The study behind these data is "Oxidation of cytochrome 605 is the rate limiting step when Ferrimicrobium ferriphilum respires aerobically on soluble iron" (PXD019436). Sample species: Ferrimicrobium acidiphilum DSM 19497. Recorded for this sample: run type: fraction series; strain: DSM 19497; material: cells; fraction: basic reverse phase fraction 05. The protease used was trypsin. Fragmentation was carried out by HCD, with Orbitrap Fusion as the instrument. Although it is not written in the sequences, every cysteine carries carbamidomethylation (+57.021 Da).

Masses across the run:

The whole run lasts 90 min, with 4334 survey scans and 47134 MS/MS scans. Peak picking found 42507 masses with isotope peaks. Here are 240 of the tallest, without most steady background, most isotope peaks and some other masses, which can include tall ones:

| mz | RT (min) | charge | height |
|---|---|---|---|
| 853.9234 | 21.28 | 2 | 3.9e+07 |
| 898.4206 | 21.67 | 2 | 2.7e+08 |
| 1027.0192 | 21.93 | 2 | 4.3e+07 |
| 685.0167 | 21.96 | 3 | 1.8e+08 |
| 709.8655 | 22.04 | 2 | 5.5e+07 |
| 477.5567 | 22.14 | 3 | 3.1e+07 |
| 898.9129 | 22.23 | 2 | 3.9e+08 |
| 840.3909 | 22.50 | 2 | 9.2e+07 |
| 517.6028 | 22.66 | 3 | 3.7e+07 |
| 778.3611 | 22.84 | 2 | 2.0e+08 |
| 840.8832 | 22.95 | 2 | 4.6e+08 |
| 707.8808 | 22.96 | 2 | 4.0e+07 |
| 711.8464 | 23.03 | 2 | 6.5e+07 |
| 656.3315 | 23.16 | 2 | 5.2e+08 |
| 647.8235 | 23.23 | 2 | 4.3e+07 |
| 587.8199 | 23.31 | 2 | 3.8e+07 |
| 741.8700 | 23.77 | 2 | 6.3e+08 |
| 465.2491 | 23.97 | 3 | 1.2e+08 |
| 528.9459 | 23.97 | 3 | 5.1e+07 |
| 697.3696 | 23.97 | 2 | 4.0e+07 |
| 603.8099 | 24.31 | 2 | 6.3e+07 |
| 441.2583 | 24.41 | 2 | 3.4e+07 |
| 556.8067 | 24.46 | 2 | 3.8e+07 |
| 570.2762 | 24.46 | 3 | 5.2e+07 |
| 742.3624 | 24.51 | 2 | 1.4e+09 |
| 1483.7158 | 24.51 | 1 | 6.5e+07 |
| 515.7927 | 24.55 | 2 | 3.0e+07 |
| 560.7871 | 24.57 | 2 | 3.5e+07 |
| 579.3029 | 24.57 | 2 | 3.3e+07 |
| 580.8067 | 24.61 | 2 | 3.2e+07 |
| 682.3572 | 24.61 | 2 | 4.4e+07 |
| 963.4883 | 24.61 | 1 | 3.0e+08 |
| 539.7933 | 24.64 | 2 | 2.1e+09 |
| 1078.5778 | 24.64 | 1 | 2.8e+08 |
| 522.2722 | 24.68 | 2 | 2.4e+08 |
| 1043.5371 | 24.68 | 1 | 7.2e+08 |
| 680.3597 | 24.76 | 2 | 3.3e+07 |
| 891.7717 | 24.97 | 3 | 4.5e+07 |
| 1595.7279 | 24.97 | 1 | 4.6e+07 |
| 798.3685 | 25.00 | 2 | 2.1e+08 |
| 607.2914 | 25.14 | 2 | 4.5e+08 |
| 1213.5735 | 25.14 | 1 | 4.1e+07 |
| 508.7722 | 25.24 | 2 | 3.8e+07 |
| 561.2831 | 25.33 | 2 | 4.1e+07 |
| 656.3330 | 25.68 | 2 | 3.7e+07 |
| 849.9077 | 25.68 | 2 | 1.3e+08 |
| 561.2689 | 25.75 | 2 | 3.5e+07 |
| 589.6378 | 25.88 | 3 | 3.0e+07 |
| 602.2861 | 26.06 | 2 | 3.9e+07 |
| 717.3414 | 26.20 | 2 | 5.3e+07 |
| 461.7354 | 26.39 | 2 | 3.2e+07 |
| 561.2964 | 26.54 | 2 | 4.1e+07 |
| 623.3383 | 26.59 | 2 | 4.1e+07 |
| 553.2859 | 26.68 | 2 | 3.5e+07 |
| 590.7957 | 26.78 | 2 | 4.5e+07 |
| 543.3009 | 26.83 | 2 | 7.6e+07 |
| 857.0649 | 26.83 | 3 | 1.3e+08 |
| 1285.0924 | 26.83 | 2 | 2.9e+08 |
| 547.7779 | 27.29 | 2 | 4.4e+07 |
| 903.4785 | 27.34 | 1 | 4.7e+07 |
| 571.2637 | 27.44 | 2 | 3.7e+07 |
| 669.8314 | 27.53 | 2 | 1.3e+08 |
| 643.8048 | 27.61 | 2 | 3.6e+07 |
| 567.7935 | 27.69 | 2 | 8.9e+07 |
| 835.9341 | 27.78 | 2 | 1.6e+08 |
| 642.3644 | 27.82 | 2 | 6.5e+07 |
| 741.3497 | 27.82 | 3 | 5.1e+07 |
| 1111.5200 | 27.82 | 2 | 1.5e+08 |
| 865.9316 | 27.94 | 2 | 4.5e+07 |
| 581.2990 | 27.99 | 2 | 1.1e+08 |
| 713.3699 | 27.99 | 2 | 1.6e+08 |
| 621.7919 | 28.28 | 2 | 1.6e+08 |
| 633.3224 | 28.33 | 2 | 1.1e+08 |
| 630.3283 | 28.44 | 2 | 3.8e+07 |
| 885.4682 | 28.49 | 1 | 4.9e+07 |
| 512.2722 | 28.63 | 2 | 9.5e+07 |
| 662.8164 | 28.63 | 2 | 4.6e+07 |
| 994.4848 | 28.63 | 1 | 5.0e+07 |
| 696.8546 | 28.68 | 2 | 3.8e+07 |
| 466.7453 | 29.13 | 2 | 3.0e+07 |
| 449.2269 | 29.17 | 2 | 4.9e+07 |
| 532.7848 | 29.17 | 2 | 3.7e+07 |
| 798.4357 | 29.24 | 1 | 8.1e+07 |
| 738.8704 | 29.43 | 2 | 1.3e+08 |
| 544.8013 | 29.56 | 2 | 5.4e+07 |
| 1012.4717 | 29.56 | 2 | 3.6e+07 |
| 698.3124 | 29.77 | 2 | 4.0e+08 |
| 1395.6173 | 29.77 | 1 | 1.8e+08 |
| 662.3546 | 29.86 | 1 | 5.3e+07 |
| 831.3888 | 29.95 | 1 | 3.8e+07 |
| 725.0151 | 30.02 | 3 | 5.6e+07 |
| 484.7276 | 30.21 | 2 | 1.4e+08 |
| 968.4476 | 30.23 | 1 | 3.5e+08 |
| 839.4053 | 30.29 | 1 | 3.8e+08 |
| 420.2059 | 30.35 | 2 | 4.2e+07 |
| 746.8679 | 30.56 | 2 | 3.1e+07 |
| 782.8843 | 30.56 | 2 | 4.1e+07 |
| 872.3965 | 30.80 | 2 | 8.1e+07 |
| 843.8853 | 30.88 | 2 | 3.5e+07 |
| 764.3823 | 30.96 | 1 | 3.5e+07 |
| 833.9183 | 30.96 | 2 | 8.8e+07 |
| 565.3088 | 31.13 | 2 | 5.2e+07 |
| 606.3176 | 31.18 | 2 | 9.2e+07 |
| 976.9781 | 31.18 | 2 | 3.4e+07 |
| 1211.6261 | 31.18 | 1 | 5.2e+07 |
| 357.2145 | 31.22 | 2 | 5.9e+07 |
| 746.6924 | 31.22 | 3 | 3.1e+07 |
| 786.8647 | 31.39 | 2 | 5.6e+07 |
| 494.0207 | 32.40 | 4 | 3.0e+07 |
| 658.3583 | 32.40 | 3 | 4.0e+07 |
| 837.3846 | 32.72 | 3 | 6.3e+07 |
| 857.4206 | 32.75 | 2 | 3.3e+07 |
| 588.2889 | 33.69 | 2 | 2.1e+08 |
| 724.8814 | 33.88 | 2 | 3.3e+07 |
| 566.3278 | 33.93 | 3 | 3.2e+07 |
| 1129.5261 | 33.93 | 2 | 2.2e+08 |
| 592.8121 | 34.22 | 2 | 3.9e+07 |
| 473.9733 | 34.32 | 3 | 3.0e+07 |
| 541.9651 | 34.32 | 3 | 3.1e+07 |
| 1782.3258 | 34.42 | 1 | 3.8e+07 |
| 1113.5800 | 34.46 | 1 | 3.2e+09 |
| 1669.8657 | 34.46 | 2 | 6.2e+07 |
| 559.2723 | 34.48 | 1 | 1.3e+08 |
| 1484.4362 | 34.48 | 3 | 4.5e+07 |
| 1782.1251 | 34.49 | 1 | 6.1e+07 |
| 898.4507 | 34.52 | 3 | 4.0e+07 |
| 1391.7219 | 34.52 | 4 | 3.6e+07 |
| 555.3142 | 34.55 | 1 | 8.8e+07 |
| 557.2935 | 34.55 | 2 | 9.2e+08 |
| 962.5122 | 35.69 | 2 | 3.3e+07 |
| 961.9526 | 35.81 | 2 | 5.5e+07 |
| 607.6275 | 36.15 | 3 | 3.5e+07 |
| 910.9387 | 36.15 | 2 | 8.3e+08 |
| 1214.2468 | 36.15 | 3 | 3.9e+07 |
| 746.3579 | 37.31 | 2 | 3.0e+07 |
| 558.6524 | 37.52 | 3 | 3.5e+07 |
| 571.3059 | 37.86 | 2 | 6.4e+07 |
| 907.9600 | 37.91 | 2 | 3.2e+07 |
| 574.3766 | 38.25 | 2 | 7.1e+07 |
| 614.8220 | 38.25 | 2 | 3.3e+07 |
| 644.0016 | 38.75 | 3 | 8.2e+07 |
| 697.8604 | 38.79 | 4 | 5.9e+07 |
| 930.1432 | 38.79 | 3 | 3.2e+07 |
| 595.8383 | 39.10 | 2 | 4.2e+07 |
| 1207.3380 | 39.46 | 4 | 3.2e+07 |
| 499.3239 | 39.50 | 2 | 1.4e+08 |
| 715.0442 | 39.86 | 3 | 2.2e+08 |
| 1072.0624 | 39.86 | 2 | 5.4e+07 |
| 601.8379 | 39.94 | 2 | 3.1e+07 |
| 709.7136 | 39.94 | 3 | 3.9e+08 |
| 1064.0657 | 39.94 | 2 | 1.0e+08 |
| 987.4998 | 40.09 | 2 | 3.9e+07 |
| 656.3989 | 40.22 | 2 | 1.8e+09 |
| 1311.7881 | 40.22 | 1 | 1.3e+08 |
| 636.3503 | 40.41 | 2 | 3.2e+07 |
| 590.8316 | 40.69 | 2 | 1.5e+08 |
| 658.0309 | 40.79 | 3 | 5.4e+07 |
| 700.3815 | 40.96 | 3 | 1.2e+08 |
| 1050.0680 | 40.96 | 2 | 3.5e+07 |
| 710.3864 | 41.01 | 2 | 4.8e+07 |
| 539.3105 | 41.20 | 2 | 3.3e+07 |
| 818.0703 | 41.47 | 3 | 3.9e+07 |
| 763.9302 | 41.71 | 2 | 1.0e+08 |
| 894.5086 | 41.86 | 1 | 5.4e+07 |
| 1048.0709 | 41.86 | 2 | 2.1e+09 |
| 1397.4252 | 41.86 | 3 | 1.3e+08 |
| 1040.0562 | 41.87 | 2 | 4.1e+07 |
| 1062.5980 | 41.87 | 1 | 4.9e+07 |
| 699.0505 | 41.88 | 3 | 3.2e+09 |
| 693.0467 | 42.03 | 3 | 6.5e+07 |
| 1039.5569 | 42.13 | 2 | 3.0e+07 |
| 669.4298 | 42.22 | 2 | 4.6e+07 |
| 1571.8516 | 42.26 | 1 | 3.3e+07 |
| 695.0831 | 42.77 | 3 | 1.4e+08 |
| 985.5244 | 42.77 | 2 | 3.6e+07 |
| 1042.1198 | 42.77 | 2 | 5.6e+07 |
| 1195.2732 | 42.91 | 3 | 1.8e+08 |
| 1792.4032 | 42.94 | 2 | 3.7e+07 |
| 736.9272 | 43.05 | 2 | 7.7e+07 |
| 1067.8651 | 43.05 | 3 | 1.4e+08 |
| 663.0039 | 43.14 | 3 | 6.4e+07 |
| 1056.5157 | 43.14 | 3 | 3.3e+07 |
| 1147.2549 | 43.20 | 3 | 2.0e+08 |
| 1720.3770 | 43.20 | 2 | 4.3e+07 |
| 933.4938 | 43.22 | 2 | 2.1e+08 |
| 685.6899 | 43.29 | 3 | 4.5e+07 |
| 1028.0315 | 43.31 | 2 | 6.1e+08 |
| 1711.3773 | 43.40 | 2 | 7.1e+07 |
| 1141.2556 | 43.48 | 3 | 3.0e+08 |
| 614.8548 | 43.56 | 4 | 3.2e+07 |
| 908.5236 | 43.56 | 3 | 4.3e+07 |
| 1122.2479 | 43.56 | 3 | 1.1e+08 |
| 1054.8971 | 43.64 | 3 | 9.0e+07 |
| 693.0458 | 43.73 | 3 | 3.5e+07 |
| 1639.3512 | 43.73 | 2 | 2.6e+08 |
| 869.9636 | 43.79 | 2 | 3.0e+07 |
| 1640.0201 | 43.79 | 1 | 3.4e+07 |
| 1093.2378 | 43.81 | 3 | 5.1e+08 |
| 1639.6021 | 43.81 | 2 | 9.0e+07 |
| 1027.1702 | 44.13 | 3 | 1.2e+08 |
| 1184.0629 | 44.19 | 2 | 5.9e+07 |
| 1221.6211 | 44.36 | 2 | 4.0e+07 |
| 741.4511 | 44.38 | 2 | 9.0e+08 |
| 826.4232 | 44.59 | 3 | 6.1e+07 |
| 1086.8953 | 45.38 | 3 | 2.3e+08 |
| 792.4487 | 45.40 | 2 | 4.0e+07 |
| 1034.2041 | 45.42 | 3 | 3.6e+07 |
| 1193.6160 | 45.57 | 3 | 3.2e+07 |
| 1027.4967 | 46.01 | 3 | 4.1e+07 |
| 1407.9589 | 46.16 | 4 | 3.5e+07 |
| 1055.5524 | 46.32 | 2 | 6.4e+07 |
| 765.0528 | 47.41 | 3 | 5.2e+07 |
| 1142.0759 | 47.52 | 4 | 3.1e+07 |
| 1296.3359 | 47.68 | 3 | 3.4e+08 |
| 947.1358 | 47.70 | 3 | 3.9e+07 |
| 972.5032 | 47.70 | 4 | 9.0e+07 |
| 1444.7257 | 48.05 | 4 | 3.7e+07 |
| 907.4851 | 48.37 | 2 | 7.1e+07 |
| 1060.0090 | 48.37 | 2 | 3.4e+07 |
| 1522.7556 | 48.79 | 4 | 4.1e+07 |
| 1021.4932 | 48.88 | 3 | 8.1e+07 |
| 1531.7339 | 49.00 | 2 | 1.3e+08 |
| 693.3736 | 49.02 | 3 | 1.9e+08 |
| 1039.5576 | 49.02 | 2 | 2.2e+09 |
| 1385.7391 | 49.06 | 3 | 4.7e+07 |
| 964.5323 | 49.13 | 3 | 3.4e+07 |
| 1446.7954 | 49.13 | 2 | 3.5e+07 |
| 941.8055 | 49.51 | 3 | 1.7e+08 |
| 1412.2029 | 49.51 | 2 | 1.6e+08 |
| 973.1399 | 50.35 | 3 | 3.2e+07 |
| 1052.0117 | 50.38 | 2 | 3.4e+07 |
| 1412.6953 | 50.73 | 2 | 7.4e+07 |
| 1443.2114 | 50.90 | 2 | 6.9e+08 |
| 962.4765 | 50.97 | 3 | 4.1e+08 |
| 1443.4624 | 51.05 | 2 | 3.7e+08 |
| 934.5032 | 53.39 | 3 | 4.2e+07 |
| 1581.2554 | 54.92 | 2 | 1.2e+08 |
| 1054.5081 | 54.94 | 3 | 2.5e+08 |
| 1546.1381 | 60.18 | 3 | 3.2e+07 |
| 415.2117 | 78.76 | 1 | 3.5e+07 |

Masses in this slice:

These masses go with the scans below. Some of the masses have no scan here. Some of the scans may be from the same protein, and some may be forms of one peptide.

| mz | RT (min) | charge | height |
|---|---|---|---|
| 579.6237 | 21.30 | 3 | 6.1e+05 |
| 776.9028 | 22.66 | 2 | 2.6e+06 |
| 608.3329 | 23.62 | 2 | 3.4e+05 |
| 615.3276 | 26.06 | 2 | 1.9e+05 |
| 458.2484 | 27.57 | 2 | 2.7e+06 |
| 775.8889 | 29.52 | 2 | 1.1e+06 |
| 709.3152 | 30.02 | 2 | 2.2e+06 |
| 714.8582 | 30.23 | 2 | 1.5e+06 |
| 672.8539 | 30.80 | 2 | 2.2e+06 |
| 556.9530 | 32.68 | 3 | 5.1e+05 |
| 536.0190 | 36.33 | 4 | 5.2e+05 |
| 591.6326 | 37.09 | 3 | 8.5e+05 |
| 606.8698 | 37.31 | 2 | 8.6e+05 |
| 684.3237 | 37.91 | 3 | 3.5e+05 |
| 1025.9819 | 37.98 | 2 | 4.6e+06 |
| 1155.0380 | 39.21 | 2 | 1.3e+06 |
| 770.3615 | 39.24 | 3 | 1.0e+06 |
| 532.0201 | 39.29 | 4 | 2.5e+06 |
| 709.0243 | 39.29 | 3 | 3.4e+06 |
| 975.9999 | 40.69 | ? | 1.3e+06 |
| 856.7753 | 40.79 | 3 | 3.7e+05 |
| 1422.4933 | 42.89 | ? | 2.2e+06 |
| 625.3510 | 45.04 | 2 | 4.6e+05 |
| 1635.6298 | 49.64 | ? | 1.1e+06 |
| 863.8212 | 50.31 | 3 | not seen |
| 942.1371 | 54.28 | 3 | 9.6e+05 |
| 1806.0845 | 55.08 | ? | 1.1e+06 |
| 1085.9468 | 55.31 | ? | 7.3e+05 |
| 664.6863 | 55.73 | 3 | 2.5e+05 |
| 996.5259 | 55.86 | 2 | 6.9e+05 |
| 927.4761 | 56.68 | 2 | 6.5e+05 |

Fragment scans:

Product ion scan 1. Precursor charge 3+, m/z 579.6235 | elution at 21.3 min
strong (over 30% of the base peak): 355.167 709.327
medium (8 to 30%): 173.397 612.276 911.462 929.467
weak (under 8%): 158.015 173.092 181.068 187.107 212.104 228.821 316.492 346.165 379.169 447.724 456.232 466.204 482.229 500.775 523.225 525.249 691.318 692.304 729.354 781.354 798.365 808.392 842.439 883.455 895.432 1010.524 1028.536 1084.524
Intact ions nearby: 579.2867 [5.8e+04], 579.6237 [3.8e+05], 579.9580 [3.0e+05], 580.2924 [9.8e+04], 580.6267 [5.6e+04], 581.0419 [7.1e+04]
Peak annotations: 187.107 y2, 525.249 y6, 612.276 y7, 709.327 y8, 355.167 y8^2, 808.392 y9, 895.432 y10, 729.354 b8, 842.439 b9, 929.467 b10, 1028.536 b11, 691.318 y8-H2O, 346.165 y8-H2O^2, 212.104 b3-H2O, 911.462 b10-H2O, 456.232 b10-H2O^2, 1010.524 b11-H2O, 173.092 int. TA, 466.204 int. PSGHS, 523.225 int. PSGHSG
Match: GTAANKEGISVPSGHSGPA
Probability correct: 90%
Lower-ranked matches: none found
Protein: Uncharacterized protein (FEAC_24340, A0A0D8FRA0)

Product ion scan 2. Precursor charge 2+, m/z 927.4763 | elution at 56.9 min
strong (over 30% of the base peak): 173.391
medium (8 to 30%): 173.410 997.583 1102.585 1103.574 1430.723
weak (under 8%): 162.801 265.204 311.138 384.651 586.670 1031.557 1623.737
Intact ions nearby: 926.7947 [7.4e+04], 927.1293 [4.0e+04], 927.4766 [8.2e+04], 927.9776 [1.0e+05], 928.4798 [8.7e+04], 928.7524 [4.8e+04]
Peak annotations: 1031.557 y8, 1102.585 y9, 1430.723 y12, 311.138 b2
Match: YFLDNVASWILELDR
Probability correct: 90%
Lower-ranked matches: none found
Protein: Energy-dependent translational throttle protein EttA (ettA, A0A0D8FU70)

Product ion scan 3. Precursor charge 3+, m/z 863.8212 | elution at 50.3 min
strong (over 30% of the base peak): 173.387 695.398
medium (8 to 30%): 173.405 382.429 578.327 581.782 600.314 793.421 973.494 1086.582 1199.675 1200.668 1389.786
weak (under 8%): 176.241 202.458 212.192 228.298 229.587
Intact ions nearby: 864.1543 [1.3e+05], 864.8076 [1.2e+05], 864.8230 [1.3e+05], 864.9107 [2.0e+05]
Peak annotations: 600.314 y7, 1389.786 y16, 695.398 y16^2, 973.494 b8, 1086.582 b9, 1199.675 b10, 1200.668 b10 13C
Match: QLIENLDFLLPPGGIVGVIGPNGAGK as its M+1 isotope
Probability correct: 60%
Lower-ranked matches: none found
Protein: Energy-dependent translational throttle protein EttA (ettA, A0A0D8FU70), if the peptide is right

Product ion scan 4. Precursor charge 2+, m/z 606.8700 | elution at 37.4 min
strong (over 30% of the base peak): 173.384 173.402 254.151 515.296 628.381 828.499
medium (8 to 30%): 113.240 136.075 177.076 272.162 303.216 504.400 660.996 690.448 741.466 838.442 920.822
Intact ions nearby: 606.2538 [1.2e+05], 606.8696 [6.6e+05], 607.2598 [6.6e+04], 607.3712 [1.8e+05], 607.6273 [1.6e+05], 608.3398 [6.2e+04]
Peak annotations: 303.216 y2, 515.296 y4, 628.381 y5, 741.466 y6, 828.499 y7, 272.162 b3, 254.151 b3-H2O
Match: LSALSLLPDRK
Probability correct: 99%
Lower-ranked matches: none found
Protein: Kynureninase (kynU, A0A0D8FX77)

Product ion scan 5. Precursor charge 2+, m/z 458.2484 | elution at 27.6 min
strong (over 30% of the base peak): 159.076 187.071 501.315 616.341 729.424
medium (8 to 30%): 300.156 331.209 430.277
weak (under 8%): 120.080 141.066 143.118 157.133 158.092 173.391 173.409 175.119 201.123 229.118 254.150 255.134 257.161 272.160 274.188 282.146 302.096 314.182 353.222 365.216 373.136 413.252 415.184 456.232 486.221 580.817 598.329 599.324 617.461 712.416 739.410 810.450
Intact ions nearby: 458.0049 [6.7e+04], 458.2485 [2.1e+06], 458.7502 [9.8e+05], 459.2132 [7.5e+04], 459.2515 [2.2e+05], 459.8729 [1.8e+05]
Peak annotations: 175.119 y1, 274.188 y2, 331.209 y3, 430.277 y4, 501.315 y5, 616.341 y6, 729.424 y7, 365.216 y7^2, 187.071 b2, 300.156 b3, 415.184 b4, 486.221 b5, 158.092 y1-NH3, 257.161 y2-NH3, 314.182 y3-NH3, 413.252 y4-NH3, 598.329 y6-H2O, 282.146 b3-H2O, 159.076 a2, 272.160 a3, 201.123 int. LD-CO, 229.118 int. LD
Match: DALDAVGVR
Probability correct: 99%
Lower-ranked matches: none found
Protein: Response regulatory domain-containing protein (FEAC_12440, A0A0D8FUG8)

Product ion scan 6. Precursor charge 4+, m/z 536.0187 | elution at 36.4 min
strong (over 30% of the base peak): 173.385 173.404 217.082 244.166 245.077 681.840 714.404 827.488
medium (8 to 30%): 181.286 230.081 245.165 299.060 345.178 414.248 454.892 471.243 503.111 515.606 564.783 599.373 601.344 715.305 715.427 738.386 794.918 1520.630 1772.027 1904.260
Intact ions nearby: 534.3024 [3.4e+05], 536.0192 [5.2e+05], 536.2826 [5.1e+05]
Peak annotations: 564.783 y8^2, 681.840 y10^2, 454.892 y10^3, 738.386 y11^2, 794.918 y12^2
Match: YM[+15.9949]ELLIPHFYEYHTLR
Probability correct: 90%
Lower-ranked matches: none found
Protein: Proline iminopeptidase (fpaP, A0A0D8FUQ1)

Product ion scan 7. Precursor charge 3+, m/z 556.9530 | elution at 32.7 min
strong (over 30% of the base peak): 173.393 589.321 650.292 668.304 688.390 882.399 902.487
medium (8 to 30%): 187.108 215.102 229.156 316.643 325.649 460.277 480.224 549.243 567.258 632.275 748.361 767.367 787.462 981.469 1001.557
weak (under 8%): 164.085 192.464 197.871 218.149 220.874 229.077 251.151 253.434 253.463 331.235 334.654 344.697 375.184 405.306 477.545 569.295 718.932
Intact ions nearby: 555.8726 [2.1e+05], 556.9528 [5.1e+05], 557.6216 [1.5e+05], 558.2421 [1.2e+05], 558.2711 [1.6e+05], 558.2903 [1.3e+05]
Peak annotations: 218.149 y2, 331.235 y3, 460.277 y4, 589.321 y5, 688.390 y6, 344.697 y6^2, 787.462 y7, 902.487 y8, 1001.557 y9, 251.151 b2, 480.224 b5, 567.258 b6, 668.304 b7, 334.654 b7^2, 767.367 b8, 882.399 b9, 981.469 b10, 549.243 b6-H2O, 650.292 b7-H2O, 325.649 b7-H2O^2, 375.184 b8-H2O^2, 187.108 int. VD-CO, 215.102 int. VD
Match: HLGGDSTVDVVEEIAK
Probability correct: 99%
Lower-ranked matches: none found
Protein: Uncharacterized protein (FEAC_25110, A0A0D8FS22)

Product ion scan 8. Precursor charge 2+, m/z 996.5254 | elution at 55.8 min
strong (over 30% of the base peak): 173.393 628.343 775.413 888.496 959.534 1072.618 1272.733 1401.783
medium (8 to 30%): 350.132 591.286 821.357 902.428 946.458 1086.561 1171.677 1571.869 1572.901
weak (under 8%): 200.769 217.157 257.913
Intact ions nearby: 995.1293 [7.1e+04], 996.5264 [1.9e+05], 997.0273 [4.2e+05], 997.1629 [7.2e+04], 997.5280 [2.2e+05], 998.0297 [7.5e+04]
Peak annotations: 628.343 y6, 775.413 y7, 888.496 y8, 959.534 y9, 1072.618 y10, 1171.677 y11, 1272.733 y12, 1401.783 y13, 1571.869 y15, 350.132 b3, 591.286 b6, 821.357 b8, 902.428 b9-H2O, 1086.561 b11-H2O
Match: SFDAGLETVLALFPELGGR
Probability correct: 99%
Lower-ranked matches: none found
Protein: High-affinity branched-chain amino acid transport ATP-binding protein LivF (livF4, A0A0D8FT04)

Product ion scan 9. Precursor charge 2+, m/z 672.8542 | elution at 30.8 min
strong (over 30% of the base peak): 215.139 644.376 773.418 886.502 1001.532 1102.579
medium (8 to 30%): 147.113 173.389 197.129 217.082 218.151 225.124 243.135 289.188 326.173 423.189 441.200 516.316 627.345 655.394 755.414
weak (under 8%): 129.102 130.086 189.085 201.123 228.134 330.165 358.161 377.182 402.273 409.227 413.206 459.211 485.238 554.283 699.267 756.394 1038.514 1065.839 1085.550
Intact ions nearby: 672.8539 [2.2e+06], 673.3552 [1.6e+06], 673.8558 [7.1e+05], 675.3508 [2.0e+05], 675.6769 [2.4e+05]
Peak annotations: 147.113 y1, 218.151 y2, 289.188 y3, 402.273 y4, 516.316 y5, 644.376 y6, 773.418 y7, 886.502 y8, 1001.532 y9, 1102.579 y10, 243.135 b2, 459.211 b4, 129.102 y1-H2O, 130.086 y1-NH3, 201.123 y2-NH3, 627.345 y6-NH3, 755.414 y7-H2O, 756.394 y7-NH3, 1085.550 y10-NH3, 225.124 b2-H2O, 326.173 b3-H2O, 441.200 b4-H2O, 554.283 b5-H2O, 1038.514 b9-H2O, 215.139 a2, 217.082 int. TD, 228.134 int. NL, 330.165 int. LTD, 358.161 int. DLE, 485.238 int. LEQN
Match: ELTDLEQNLAAK
Probability correct: 99%
Lower-ranked matches: none found
Protein: Flagellar motor switch protein FliM (fliM, A0A0D8FTI5)

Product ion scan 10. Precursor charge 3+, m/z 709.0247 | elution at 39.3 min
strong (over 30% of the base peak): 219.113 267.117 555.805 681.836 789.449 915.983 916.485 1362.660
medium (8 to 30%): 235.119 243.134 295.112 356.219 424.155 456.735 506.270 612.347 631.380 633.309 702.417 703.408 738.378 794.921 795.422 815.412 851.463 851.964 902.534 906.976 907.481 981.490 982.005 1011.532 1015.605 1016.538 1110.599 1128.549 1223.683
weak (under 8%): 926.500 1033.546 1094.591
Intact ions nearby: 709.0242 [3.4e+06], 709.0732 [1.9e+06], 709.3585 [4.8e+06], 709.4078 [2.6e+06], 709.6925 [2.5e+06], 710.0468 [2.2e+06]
Against scan 6, the neutral mass is about 15.99 Da lighter. Shared peaks include scan 6's y10^2, y11^2 and y12^2.
Peak annotations: 981.490 y7, 1128.549 y8, 633.309 y9^2, 1362.660 y10, 681.836 y10^2, 738.378 y11^2, 794.921 y12^2, 851.463 y13^2, 915.983 y14^2, 295.112 b2, 424.155 b3, 906.976 y14-H2O^2, 267.117 a2, 235.119 int. PH, 243.134 int. EL, 356.219 int. ELL, 795.422 y12^2 13C, 851.964 y13^2 13C, 907.481 y14-H2O^2 13C, 916.485 y14^2 13C
Match: YMELLIPHFYEYHTLR
Probability correct: 99%
Lower-ranked matches: none found
Protein: Proline iminopeptidase (fpaP, A0A0D8FUQ1)

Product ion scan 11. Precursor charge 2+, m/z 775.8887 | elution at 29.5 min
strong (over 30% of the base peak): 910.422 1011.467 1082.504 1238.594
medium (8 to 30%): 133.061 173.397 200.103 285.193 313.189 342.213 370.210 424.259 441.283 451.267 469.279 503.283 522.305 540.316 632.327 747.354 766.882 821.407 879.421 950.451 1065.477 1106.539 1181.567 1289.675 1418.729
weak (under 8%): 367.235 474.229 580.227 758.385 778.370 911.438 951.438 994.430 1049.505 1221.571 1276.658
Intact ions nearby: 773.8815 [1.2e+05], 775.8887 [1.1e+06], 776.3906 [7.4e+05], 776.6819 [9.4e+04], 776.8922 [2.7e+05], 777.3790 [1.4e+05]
Peak annotations: 133.061 y1, 503.283 y4, 632.327 y5, 747.354 y6, 910.422 y7, 1011.467 y8, 1082.504 y9, 1181.567 y10, 1238.594 y11, 200.103 b3, 313.189 b4, 370.210 b5, 469.279 b6, 540.316 b7, 1289.675 b13, 1418.729 b14, 994.430 y8-NH3, 1065.477 y9-NH3, 1221.571 y11-NH3, 451.267 b6-H2O, 522.305 b7-H2O, 285.193 a4, 342.213 a5, 441.283 a6, 766.882 parent-H2O^2
Match: AAGLGVATYDEKLEN
Probability correct: 99%
Lower-ranked matches: none found
Protein: p-aminobenzoate N-oxygenase AurF (FEAC_14740, A0A0D8FUP8)

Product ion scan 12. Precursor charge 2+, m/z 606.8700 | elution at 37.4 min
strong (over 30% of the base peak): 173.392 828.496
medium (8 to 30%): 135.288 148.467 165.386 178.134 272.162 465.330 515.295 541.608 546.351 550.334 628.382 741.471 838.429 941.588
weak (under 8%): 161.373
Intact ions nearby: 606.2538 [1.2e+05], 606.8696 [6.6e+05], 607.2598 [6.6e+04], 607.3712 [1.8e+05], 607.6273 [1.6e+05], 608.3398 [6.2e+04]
Same precursor as scan 4 and at about the same time. The peaks in common include that scan's b3, y4, y5, y6 and y7.
Peak annotations: 515.295 y4, 628.382 y5, 741.471 y6, 828.496 y7, 941.588 y8, 550.334 y10^2, 272.162 b3
Match: LSALSLLPDRK
Probability correct: 99%
Lower-ranked matches: none found
Protein: Kynureninase (kynU, A0A0D8FX77)

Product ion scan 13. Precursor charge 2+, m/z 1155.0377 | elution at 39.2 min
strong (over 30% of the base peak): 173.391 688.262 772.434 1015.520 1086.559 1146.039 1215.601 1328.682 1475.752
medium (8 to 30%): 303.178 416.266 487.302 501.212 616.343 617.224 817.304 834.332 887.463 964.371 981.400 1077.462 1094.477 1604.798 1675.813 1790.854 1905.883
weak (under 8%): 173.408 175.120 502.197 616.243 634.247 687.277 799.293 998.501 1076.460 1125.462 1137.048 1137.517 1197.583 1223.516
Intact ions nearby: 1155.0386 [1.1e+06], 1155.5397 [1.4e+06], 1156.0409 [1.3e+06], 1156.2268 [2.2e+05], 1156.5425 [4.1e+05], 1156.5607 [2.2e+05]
Peak annotations: 175.120 y1, 303.178 y2, 416.266 y3, 487.302 y4, 616.343 y5, 772.434 y7, 887.463 y8, 1015.520 y9, 1086.559 y10, 1215.601 y11, 1328.682 y12, 1475.752 y13, 1604.798 y14, 1675.813 y15, 1790.854 y16, 1905.883 y17, 634.247 b6, 834.332 b8, 981.400 b9, 1094.477 b10, 1223.516 b11, 998.501 y9-NH3, 1197.583 y11-H2O, 501.212 b5-H2O, 502.197 b5-NH3, 616.243 b6-H2O, 617.224 b6-NH3, 687.277 b7-H2O, 688.262 b7-NH3, 817.304 b8-NH3, 964.371 b9-NH3, 1076.460 b10-H2O, 1077.462 b10-NH3, 1146.039 parent-H2O^2
Match: QAGFDDAEFIEAQDGVEALQR
Probability correct: 99%
Lower-ranked matches: none found
Protein: Response regulatory domain-containing protein (FEAC_12440, A0A0D8FUG8)

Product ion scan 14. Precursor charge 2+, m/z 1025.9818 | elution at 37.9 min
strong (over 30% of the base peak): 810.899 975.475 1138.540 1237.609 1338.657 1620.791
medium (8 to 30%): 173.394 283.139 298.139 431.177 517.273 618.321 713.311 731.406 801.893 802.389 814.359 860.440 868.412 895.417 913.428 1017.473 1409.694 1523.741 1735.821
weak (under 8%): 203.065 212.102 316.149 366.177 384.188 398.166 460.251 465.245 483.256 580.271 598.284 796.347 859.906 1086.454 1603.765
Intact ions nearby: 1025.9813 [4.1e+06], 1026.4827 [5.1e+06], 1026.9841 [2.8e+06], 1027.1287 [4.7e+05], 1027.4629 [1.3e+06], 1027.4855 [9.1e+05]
Peak annotations: 460.251 y4, 517.273 y5, 618.321 y6, 731.406 y7, 975.475 y9, 1138.540 y10, 1237.609 y11, 1338.657 y12, 1409.694 y13, 1523.741 y14, 1620.791 y15, 810.899 y15^2, 1735.821 y16, 868.412 y16^2, 203.065 b2, 316.149 b3, 431.177 b4, 713.311 b7, 814.359 b8, 913.428 b9, 1603.765 y15-NH3, 801.893 y15-H2O^2, 802.389 y15-NH3^2, 859.906 y16-NH3^2, 298.139 b3-H2O, 796.347 b8-H2O, 895.417 b9-H2O, 1017.473 parent-NH3^2, 212.102 int. PN, 283.139 int. PNA, 384.188 int. PNAT, 398.166 int. DPNA, 483.256 int. PNATV
Match: DSLDPNATVYDEITGGVER
Probability correct: 99%
Lower-ranked matches: none found
Protein: Energy-dependent translational throttle protein EttA (ettA, A0A0D8FU70)

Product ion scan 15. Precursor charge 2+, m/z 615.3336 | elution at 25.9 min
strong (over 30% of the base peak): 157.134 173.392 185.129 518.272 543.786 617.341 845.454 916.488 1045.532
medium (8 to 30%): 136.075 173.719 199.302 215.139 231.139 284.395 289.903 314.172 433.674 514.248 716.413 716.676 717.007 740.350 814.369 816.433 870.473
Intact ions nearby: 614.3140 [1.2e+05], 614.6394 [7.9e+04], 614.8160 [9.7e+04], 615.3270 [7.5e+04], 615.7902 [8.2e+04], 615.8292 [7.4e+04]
Peak annotations: 716.413 y6, 845.454 y7, 1045.532 y9, 185.129 b2, 514.248 b5, 157.134 a2
Match: LAAEEKADRAR
Probability correct: 90%
Lower-ranked matches: none found
Protein: Energy-dependent translational throttle protein EttA (ettA, A0A0D8FU70)

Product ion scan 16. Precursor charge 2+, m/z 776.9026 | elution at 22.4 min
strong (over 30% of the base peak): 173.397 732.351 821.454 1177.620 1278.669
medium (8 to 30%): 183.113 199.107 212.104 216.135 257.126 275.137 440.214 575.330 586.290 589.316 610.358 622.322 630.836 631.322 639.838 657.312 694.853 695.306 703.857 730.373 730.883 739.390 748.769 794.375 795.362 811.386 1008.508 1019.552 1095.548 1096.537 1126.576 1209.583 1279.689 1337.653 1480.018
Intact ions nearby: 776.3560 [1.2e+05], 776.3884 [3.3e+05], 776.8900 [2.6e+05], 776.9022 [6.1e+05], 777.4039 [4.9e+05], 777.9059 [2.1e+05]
Peak annotations: 275.137 y3, 732.351 y8, 1126.576 y12, 1337.653 y14, 216.135 b2, 821.454 b8, 1019.552 b10, 1177.620 b12, 589.316 b12^2, 1278.669 b13, 639.838 b13^2, 703.857 b14^2, 739.390 b15^2, 257.126 y3-H2O, 199.107 b2-NH3, 630.836 b13-H2O^2, 631.322 b13-NH3^2, 694.853 b14-H2O^2, 730.373 b15-H2O^2, 730.883 b15-NH3^2, 212.104 int. PN
Match: SKPNPPTVPTSATQAG
Probability correct: 99%
Lower-ranked matches: none found
Protein: Uncharacterized protein (FEAC_24340, A0A0D8FRA0)

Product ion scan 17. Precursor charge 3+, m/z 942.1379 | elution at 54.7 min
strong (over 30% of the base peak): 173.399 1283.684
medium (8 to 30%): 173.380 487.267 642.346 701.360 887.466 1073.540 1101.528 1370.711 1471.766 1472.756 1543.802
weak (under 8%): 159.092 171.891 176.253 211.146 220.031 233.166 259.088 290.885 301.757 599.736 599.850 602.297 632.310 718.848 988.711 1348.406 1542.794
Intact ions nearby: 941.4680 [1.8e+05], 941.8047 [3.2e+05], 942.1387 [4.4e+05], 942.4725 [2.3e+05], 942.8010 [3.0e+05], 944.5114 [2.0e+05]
Peak annotations: none made
Match: unassigned
Some peaks fit a peptide that may have been co-isolated: FLNAQAGDLSTYATSPIWSVVDGPWK (3+, m/z 941.80): 487.267 y4, 602.297 y5, 701.360 y6, 887.466 y8, 1073.540 y9, 1283.684 y11, 1370.711 y12, 1471.766 y13, 1542.794 y14

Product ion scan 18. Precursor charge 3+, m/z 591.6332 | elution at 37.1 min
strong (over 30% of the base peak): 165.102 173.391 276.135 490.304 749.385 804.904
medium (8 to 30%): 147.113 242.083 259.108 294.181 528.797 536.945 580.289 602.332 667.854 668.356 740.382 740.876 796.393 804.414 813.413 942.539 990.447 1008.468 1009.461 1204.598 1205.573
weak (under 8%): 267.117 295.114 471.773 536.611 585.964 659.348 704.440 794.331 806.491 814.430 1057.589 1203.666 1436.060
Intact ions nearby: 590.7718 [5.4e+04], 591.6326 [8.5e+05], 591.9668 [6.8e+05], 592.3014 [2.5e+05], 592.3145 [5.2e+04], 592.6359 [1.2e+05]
Peak annotations: 147.113 y1, 294.181 y2, 490.304 y4, 704.440 y6, 942.539 y8, 471.773 y8^2, 528.797 y9^2, 1203.666 y10, 602.332 y10^2, 667.854 y11^2, 749.385 y12^2, 813.413 y13^2, 276.135 b2, 740.382 y12-H2O^2, 740.876 y12-NH3^2, 804.414 y13-H2O^2, 804.904 y13-NH3^2, 259.108 b2-NH3, 585.964 parent-NH3^3, 267.117 int. YM-CO, 295.114 int. YM, 668.356 y11^2 13C
Match: FQYMFNHTTIPVFK
Probability correct: 99%
Lower-ranked matches: none found
Protein: p-aminobenzoate N-oxygenase AurF (FEAC_14740, A0A0D8FUP8)

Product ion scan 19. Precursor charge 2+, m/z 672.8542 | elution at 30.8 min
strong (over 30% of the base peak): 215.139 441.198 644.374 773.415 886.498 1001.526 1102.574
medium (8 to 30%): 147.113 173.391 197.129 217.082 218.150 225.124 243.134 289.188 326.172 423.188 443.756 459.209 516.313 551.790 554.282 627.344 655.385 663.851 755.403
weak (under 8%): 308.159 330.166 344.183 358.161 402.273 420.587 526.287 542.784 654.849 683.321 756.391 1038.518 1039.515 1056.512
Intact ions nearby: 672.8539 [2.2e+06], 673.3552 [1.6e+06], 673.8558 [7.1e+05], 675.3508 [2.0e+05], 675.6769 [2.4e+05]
Same precursor as scan 9 and at about the same time. The peaks in common include scan 9's y3, y4, y5, y6, y7, y8, y9 and y10.
Peak annotations: 147.113 y1, 218.150 y2, 289.188 y3, 402.273 y4, 516.313 y5, 644.374 y6, 773.415 y7, 886.498 y8, 443.756 y8^2, 1001.526 y9, 1102.574 y10, 551.790 y10^2, 243.134 b2, 344.183 b3, 459.209 b4, 1056.512 b9, 627.344 y6-NH3, 755.403 y7-H2O, 756.391 y7-NH3, 542.784 y10-H2O^2, 225.124 b2-H2O, 326.172 b3-H2O, 441.198 b4-H2O, 554.282 b5-H2O, 683.321 b6-H2O, 1038.518 b9-H2O, 215.139 a2, 663.851 parent-H2O^2, 217.082 int. TD, 330.166 int. LTD, 358.161 int. DLE, 1039.515 b9-H2O 13C
Match: ELTDLEQNLAAK
Probability correct: 99%
Lower-ranked matches: none found
Protein: Flagellar motor switch protein FliM (fliM, A0A0D8FTI5)

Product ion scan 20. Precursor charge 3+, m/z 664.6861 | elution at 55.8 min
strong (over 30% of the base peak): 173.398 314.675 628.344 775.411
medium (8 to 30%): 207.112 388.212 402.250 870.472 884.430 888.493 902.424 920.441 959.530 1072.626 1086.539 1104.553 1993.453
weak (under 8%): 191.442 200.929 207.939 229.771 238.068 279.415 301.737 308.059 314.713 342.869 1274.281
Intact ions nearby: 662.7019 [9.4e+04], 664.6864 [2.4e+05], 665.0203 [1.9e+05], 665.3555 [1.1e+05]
Same neutral mass as scan 8, in a different charge state and at about the same time. Recurring here: scan 8's y6, y7, y8, y9 and y10.
Peak annotations: 402.250 y4, 628.344 y6, 314.675 y6^2, 775.411 y7, 388.212 y7^2, 888.493 y8, 959.530 y9, 1072.626 y10, 920.441 b9, 1104.553 b11, 870.472 y8-H2O, 902.424 b9-H2O, 1086.539 b11-H2O, 207.112 a2
Match: SFDAGLETVLALFPELGGR
Probability correct: 90%
Lower-ranked matches: none found
Protein: High-affinity branched-chain amino acid transport ATP-binding protein LivF (livF4, A0A0D8FT04)

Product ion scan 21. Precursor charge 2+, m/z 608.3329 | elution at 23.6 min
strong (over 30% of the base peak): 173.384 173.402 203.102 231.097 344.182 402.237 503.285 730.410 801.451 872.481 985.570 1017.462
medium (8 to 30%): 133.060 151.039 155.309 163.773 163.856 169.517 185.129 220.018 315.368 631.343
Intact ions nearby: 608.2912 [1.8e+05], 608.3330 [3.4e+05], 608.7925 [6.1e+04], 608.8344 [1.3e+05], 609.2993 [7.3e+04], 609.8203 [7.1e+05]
Peak annotations: 402.237 y4, 503.285 y5, 631.343 y6, 730.410 y7, 801.451 y8, 872.481 y9, 985.570 y10, 231.097 b2, 344.182 b3, 203.102 a2, 185.129 int. LA
Match: TELAAVQTPTGK
Probability correct: 99%
Lower-ranked matches: none found
Protein: Uncharacterized protein (FEAC_24340, A0A0D8FRA0)

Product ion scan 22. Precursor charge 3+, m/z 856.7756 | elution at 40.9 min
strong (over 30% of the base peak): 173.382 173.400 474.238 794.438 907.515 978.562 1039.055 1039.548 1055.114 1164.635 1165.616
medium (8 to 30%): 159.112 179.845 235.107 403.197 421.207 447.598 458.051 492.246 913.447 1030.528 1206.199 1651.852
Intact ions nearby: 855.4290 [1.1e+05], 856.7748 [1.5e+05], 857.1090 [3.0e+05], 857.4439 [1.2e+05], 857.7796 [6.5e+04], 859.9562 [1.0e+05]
Peak annotations: 794.438 y7, 907.515 y8, 978.562 y9, 1164.635 y10, 1651.852 y15, 1039.055 y19^2, 421.207 b4, 492.246 b5, 1030.528 y19-NH3^2, 403.197 b4-H2O, 474.238 b5-H2O, 159.112 a2, 235.107 int. YA, 1039.548 y19^2 13C
Match: SVYAAPVTQSASNQWAINFTLTAK
Probability correct: 90%
Lower-ranked matches: none found
Protein: Protein translocase subunit SecD (secD, A0A0D8FXC6)

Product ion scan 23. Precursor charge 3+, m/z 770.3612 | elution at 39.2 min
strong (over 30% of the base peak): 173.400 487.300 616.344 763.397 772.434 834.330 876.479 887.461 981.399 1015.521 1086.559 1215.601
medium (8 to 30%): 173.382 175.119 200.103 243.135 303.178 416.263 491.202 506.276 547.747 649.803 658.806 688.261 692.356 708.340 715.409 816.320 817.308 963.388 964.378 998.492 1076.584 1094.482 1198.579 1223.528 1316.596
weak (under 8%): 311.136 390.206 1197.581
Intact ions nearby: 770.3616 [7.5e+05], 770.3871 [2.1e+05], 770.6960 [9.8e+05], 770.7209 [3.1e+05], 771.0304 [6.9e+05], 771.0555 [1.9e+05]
The same neutral mass as scan 13, at another charge and at about the same time. The peaks in common include that scan's y3, y4, y5, y7, y8, y9, y10 and y11.
Peak annotations: 175.119 y1, 303.178 y2, 416.263 y3, 487.300 y4, 616.344 y5, 715.409 y6, 772.434 y7, 887.461 y8, 1015.521 y9, 1086.559 y10, 1215.601 y11, 200.103 b2, 834.330 b8, 981.399 b9, 1094.482 b10, 1223.528 b11, 998.492 y9-NH3, 1197.581 y11-H2O, 1198.579 y11-NH3, 688.261 b7-NH3, 816.320 b8-H2O, 817.308 b8-NH3, 963.388 b9-H2O, 964.378 b9-NH3, 243.135 int. IE, 390.206 int. EFI
Match: QAGFDDAEFIEAQDGVEALQR
Probability correct: 99%
Lower-ranked matches: none found
Protein: Response regulatory domain-containing protein (FEAC_12440, A0A0D8FUG8)

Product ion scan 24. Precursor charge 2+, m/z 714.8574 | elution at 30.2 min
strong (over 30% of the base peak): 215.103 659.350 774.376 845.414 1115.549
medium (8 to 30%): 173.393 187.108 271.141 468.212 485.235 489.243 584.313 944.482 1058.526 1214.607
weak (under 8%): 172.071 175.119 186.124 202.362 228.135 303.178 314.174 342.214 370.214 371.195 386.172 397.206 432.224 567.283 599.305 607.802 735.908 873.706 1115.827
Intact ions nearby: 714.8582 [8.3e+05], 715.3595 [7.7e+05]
Peak annotations: 175.119 y1, 303.178 y2, 432.224 y3, 489.243 y4, 659.350 y6, 774.376 y7, 845.414 y8, 944.482 y9, 1058.526 y10, 1115.549 y11, 1214.607 y12, 215.103 b2, 314.174 b3, 371.195 b4, 485.235 b5, 584.313 b6, 599.305 y12-NH3^2, 468.212 b5-NH3, 567.283 b6-NH3, 187.108 a2, 172.071 int. GN, 228.135 int. GLG, 271.141 int. VGN
Match: DVVGNVADGLGEQR
Probability correct: 99%
Lower-ranked matches: none found
Protein: Energy-dependent translational throttle protein EttA (ettA, A0A0D8FU70)

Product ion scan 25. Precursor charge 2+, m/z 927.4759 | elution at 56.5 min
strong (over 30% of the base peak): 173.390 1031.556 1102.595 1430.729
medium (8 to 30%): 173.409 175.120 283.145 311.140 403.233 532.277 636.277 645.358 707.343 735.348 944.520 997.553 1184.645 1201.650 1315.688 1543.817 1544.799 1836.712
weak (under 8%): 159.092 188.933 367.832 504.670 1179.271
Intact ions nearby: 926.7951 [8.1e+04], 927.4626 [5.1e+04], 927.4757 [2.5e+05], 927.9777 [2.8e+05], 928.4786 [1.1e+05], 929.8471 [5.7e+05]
The same precursor as scan 2 and at about the same time. The peaks in common include that scan's b2, y8, y9 and y12.
Peak annotations: 175.120 y1, 403.233 y3, 532.277 y4, 645.358 y5, 944.520 y7, 1031.556 y8, 1102.595 y9, 1201.650 y10, 1315.688 y11, 1430.729 y12, 1543.817 y13, 311.140 b2, 1184.645 y10-NH3, 636.277 b5-NH3, 735.348 b6-NH3, 283.145 a2, 159.092 immonium W
Match: YFLDNVASWILELDR
Probability correct: 99%
Lower-ranked matches: none found
Protein: Energy-dependent translational throttle protein EttA (ettA, A0A0D8FU70)

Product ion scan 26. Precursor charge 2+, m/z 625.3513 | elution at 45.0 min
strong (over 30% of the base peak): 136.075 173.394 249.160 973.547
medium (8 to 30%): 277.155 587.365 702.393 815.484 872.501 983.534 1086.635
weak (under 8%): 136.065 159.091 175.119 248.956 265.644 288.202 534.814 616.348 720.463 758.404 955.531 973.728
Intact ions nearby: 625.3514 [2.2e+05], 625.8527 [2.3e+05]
Peak annotations: 175.119 y1, 288.202 y2, 587.365 y4, 702.393 y5, 815.484 y6, 872.501 y7, 973.547 y8, 1086.635 y9, 277.155 b2, 955.531 y8-H2O, 534.814 y9-H2O^2, 249.160 a2, 616.348 parent-H2O^2, 136.075 immonium Y, 159.091 immonium W
Match: YLTGLDWLIR
Probability correct: 99%
Lower-ranked matches: none found
Protein: Tyrosine recombinase XerC (xerC2, A0A0D8FWF4)

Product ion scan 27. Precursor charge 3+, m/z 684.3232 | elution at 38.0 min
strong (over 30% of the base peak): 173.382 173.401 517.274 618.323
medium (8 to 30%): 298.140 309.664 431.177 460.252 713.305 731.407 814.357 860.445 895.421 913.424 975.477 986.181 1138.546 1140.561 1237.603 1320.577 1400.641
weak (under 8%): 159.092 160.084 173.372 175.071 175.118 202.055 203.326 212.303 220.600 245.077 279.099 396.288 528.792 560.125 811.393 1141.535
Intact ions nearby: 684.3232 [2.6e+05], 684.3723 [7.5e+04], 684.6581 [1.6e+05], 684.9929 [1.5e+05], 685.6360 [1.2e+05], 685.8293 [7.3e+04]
Same neutral mass as scan 14, in a different charge state and at about the same time. Recurring here: scan 14's b9, y4, y5, y6, y7, y9, y10 and y11.
Peak annotations: 175.118 y1, 460.252 y4, 517.274 y5, 618.323 y6, 309.664 y6^2, 731.407 y7, 860.445 y8, 975.477 y9, 1138.546 y10, 1237.603 y11, 431.177 b4, 713.305 b7, 814.357 b8, 913.424 b9, 1320.577 b12, 298.140 b3-H2O, 895.421 b9-H2O, 175.071 a2, 245.077 int. DE, 279.099 int. YD
Match: DSLDPNATVYDEITGGVER
Probability correct: 99%
Lower-ranked matches: none found
Protein: Energy-dependent translational throttle protein EttA (ettA, A0A0D8FU70)

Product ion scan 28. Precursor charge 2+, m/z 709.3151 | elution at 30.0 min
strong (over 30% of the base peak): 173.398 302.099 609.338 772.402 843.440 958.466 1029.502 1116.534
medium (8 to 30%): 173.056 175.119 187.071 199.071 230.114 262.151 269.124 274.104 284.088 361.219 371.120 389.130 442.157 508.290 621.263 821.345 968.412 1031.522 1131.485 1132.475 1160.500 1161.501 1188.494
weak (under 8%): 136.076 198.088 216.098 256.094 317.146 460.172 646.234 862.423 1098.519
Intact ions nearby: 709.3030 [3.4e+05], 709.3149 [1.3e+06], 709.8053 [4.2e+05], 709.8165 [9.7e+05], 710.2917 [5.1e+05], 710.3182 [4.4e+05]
Peak annotations: 175.119 y1, 262.151 y2, 361.219 y3, 508.290 y4, 609.338 y5, 772.402 y6, 843.440 y7, 958.466 y8, 1029.502 y9, 1116.534 y10, 173.056 b2, 302.099 b3, 389.130 b4, 460.172 b5, 646.234 b7, 1098.519 y10-H2O, 284.088 b3-H2O, 371.120 b4-H2O, 442.157 b5-H2O, 274.104 a3, 187.071 int. GE, 136.076 immonium Y
Match: DGESADAYTFVSR
Probability correct: 99%
Lower-ranked matches: none found
Protein: Guanylate kinase (gmk, A0A0D8FTA0)

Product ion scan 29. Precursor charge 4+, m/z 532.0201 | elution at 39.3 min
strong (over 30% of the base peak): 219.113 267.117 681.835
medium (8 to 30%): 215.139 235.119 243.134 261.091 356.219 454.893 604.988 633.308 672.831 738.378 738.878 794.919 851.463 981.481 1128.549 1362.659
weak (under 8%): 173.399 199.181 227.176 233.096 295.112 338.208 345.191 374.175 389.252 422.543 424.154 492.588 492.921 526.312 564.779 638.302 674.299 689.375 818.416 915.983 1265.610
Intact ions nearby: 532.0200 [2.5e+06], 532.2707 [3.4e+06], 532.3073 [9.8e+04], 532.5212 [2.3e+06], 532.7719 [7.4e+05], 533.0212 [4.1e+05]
Same neutral mass as scan 10, at another charge and at about the same time. The peaks in common include scan 10's y8, y9^2, y10, y10^2, y11^2, y12^2, y13^2 and y14^2.
Peak annotations: 389.252 y3, 526.312 y4, 689.375 y5, 345.191 y5^2, 818.416 y6, 981.481 y7, 1128.549 y8, 564.779 y8^2, 1265.610 y9, 633.308 y9^2, 422.543 y9^3, 1362.659 y10, 681.835 y10^2, 454.893 y10^3, 738.378 y11^2, 492.588 y11^3, 794.919 y12^2, 851.463 y13^2, 915.983 y14^2, 295.112 b2, 424.154 b3, 672.831 y10-H2O^2, 267.117 a2, 199.181 int. LL-CO, 215.139 int. TL, 227.176 int. LL, 233.096 int. ME-CO, 235.119 int. PH, 243.134 int. EL, 261.091 int. ME, 338.208 int. ELL-H2O, 356.219 int. ELL, 374.175 int. MEL, 674.299 int. PHFYE, 492.921 y11^3 13C, 738.878 y11^2 13C
Match: YMELLIPHFYEYHTLR
Probability correct: 99%
Lower-ranked matches: none found
Protein: Proline iminopeptidase (fpaP, A0A0D8FUQ1)

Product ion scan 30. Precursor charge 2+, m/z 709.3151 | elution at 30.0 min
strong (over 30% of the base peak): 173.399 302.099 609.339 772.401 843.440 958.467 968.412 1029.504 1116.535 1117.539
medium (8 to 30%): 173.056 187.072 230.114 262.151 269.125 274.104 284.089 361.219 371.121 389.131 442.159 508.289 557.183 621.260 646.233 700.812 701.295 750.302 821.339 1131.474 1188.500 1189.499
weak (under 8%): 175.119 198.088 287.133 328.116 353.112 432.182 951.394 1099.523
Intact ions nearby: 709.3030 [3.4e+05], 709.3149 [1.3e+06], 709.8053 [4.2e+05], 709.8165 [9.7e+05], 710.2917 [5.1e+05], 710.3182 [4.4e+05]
Same precursor as scan 28 and at about the same time. Recurring here: scan 28's y3, y4, y5, y6, y7, y8, y9 and y10.
Peak annotations: 175.119 y1, 262.151 y2, 361.219 y3, 508.289 y4, 609.339 y5, 772.401 y6, 843.440 y7, 958.467 y8, 1029.504 y9, 1116.535 y10, 173.056 b2, 302.099 b3, 389.131 b4, 646.233 b7, 284.089 b3-H2O, 371.121 b4-H2O, 442.159 b5-H2O, 557.183 b6-H2O, 274.104 a3, 187.072 int. GE, 1117.539 y10 13C
Match: DGESADAYTFVSR
Probability correct: 99%
Lower-ranked matches: none found
Protein: Guanylate kinase (gmk, A0A0D8FTA0)

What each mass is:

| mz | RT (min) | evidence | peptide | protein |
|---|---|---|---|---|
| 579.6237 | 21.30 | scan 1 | GTAANKEGISVPSGHSGPA | Uncharacterized protein (A0A0D8FRA0) |
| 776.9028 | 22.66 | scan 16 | SKPNPPTVPTSATQAG | Uncharacterized protein (A0A0D8FRA0) |
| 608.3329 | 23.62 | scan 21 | TELAAVQTPTGK | Uncharacterized protein (A0A0D8FRA0) |
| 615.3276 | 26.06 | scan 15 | LAAEEKADRAR | ettA |
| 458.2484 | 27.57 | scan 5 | DALDAVGVR | Response regulatory domain-containing protein (A0A0D8FUG8) |
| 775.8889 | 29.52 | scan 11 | AAGLGVATYDEKLEN | p-aminobenzoate N-oxygenase AurF (A0A0D8FUP8) |
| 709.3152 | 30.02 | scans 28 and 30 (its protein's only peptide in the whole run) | DGESADAYTFVSR | gmk (rests on one peptide) |
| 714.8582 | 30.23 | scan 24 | DVVGNVADGLGEQR | ettA |
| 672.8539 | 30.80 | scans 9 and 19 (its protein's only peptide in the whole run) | ELTDLEQNLAAK | fliM (rests on one peptide) |
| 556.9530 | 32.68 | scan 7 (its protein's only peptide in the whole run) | HLGGDSTVDVVEEIAK | Uncharacterized protein (A0A0D8FS22) (rests on one peptide) |
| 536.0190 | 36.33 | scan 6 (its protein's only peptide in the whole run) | YM[+15.9949]ELLIPHFYEYHTLR | fpaP (rests on one peptide) |
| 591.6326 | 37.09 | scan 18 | FQYMFNHTTIPVFK | p-aminobenzoate N-oxygenase AurF (A0A0D8FUP8) |
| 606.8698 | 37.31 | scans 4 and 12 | LSALSLLPDRK | kynU |
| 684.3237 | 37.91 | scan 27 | DSLDPNATVYDEITGGVER | ettA |
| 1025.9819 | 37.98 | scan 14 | DSLDPNATVYDEITGGVER | ettA |
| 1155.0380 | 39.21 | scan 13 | QAGFDDAEFIEAQDGVEALQR | Response regulatory domain-containing protein (A0A0D8FUG8) |
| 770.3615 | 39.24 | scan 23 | QAGFDDAEFIEAQDGVEALQR | Response regulatory domain-containing protein (A0A0D8FUG8) |
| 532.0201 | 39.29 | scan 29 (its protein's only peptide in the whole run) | YMELLIPHFYEYHTLR | fpaP (rests on one peptide) |
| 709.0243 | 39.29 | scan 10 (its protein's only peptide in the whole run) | YMELLIPHFYEYHTLR | fpaP (rests on one peptide) |
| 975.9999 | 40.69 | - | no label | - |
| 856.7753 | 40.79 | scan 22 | SVYAAPVTQSASNQWAINFTLTAK | secD |
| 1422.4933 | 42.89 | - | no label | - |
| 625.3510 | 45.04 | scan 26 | YLTGLDWLIR | xerC2 |
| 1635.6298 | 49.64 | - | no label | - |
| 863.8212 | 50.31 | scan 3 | QLIENLDFLLPPGGIVGVIGPNGAGK as its M+1 isotope (uncertain) | ettA, if the peptide is right |
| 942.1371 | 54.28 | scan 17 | no label | - |
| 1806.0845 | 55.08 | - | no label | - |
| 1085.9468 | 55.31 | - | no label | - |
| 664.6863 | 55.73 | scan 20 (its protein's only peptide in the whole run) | SFDAGLETVLALFPELGGR | livF4 (rests on one peptide) |
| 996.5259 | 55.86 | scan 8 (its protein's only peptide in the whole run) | SFDAGLETVLALFPELGGR | livF4 (rests on one peptide) |
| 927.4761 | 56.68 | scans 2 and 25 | YFLDNVASWILELDR | ettA |

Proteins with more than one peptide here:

- Scans 1, 16 and 21: 3 peptides of Uncharacterized protein (FEAC_24340, A0A0D8FRA0). These scans cover residues 49-64, 105-123 and 401-412 of its 683 residues.
- Scans 2, 14, 15, 24, 25 and 27: 4 peptides of Energy-dependent translational throttle protein EttA (ettA, A0A0D8FU70). These scans cover residues 96-109, 231-245, 266-276 and 409-427 of its 568 residues. Scan 3 may belong here too.
- Scans 5, 13 and 23: 2 peptides of Response regulatory domain-containing protein (FEAC_12440, A0A0D8FUG8). These scans cover residues 22-42 and 113-121 of its 121 residues.
- Scans 11 and 18: 2 peptides of p-aminobenzoate N-oxygenase AurF (FEAC_14740, A0A0D8FUP8). These scans cover residues 192-205 and 283-297 of its 341 residues.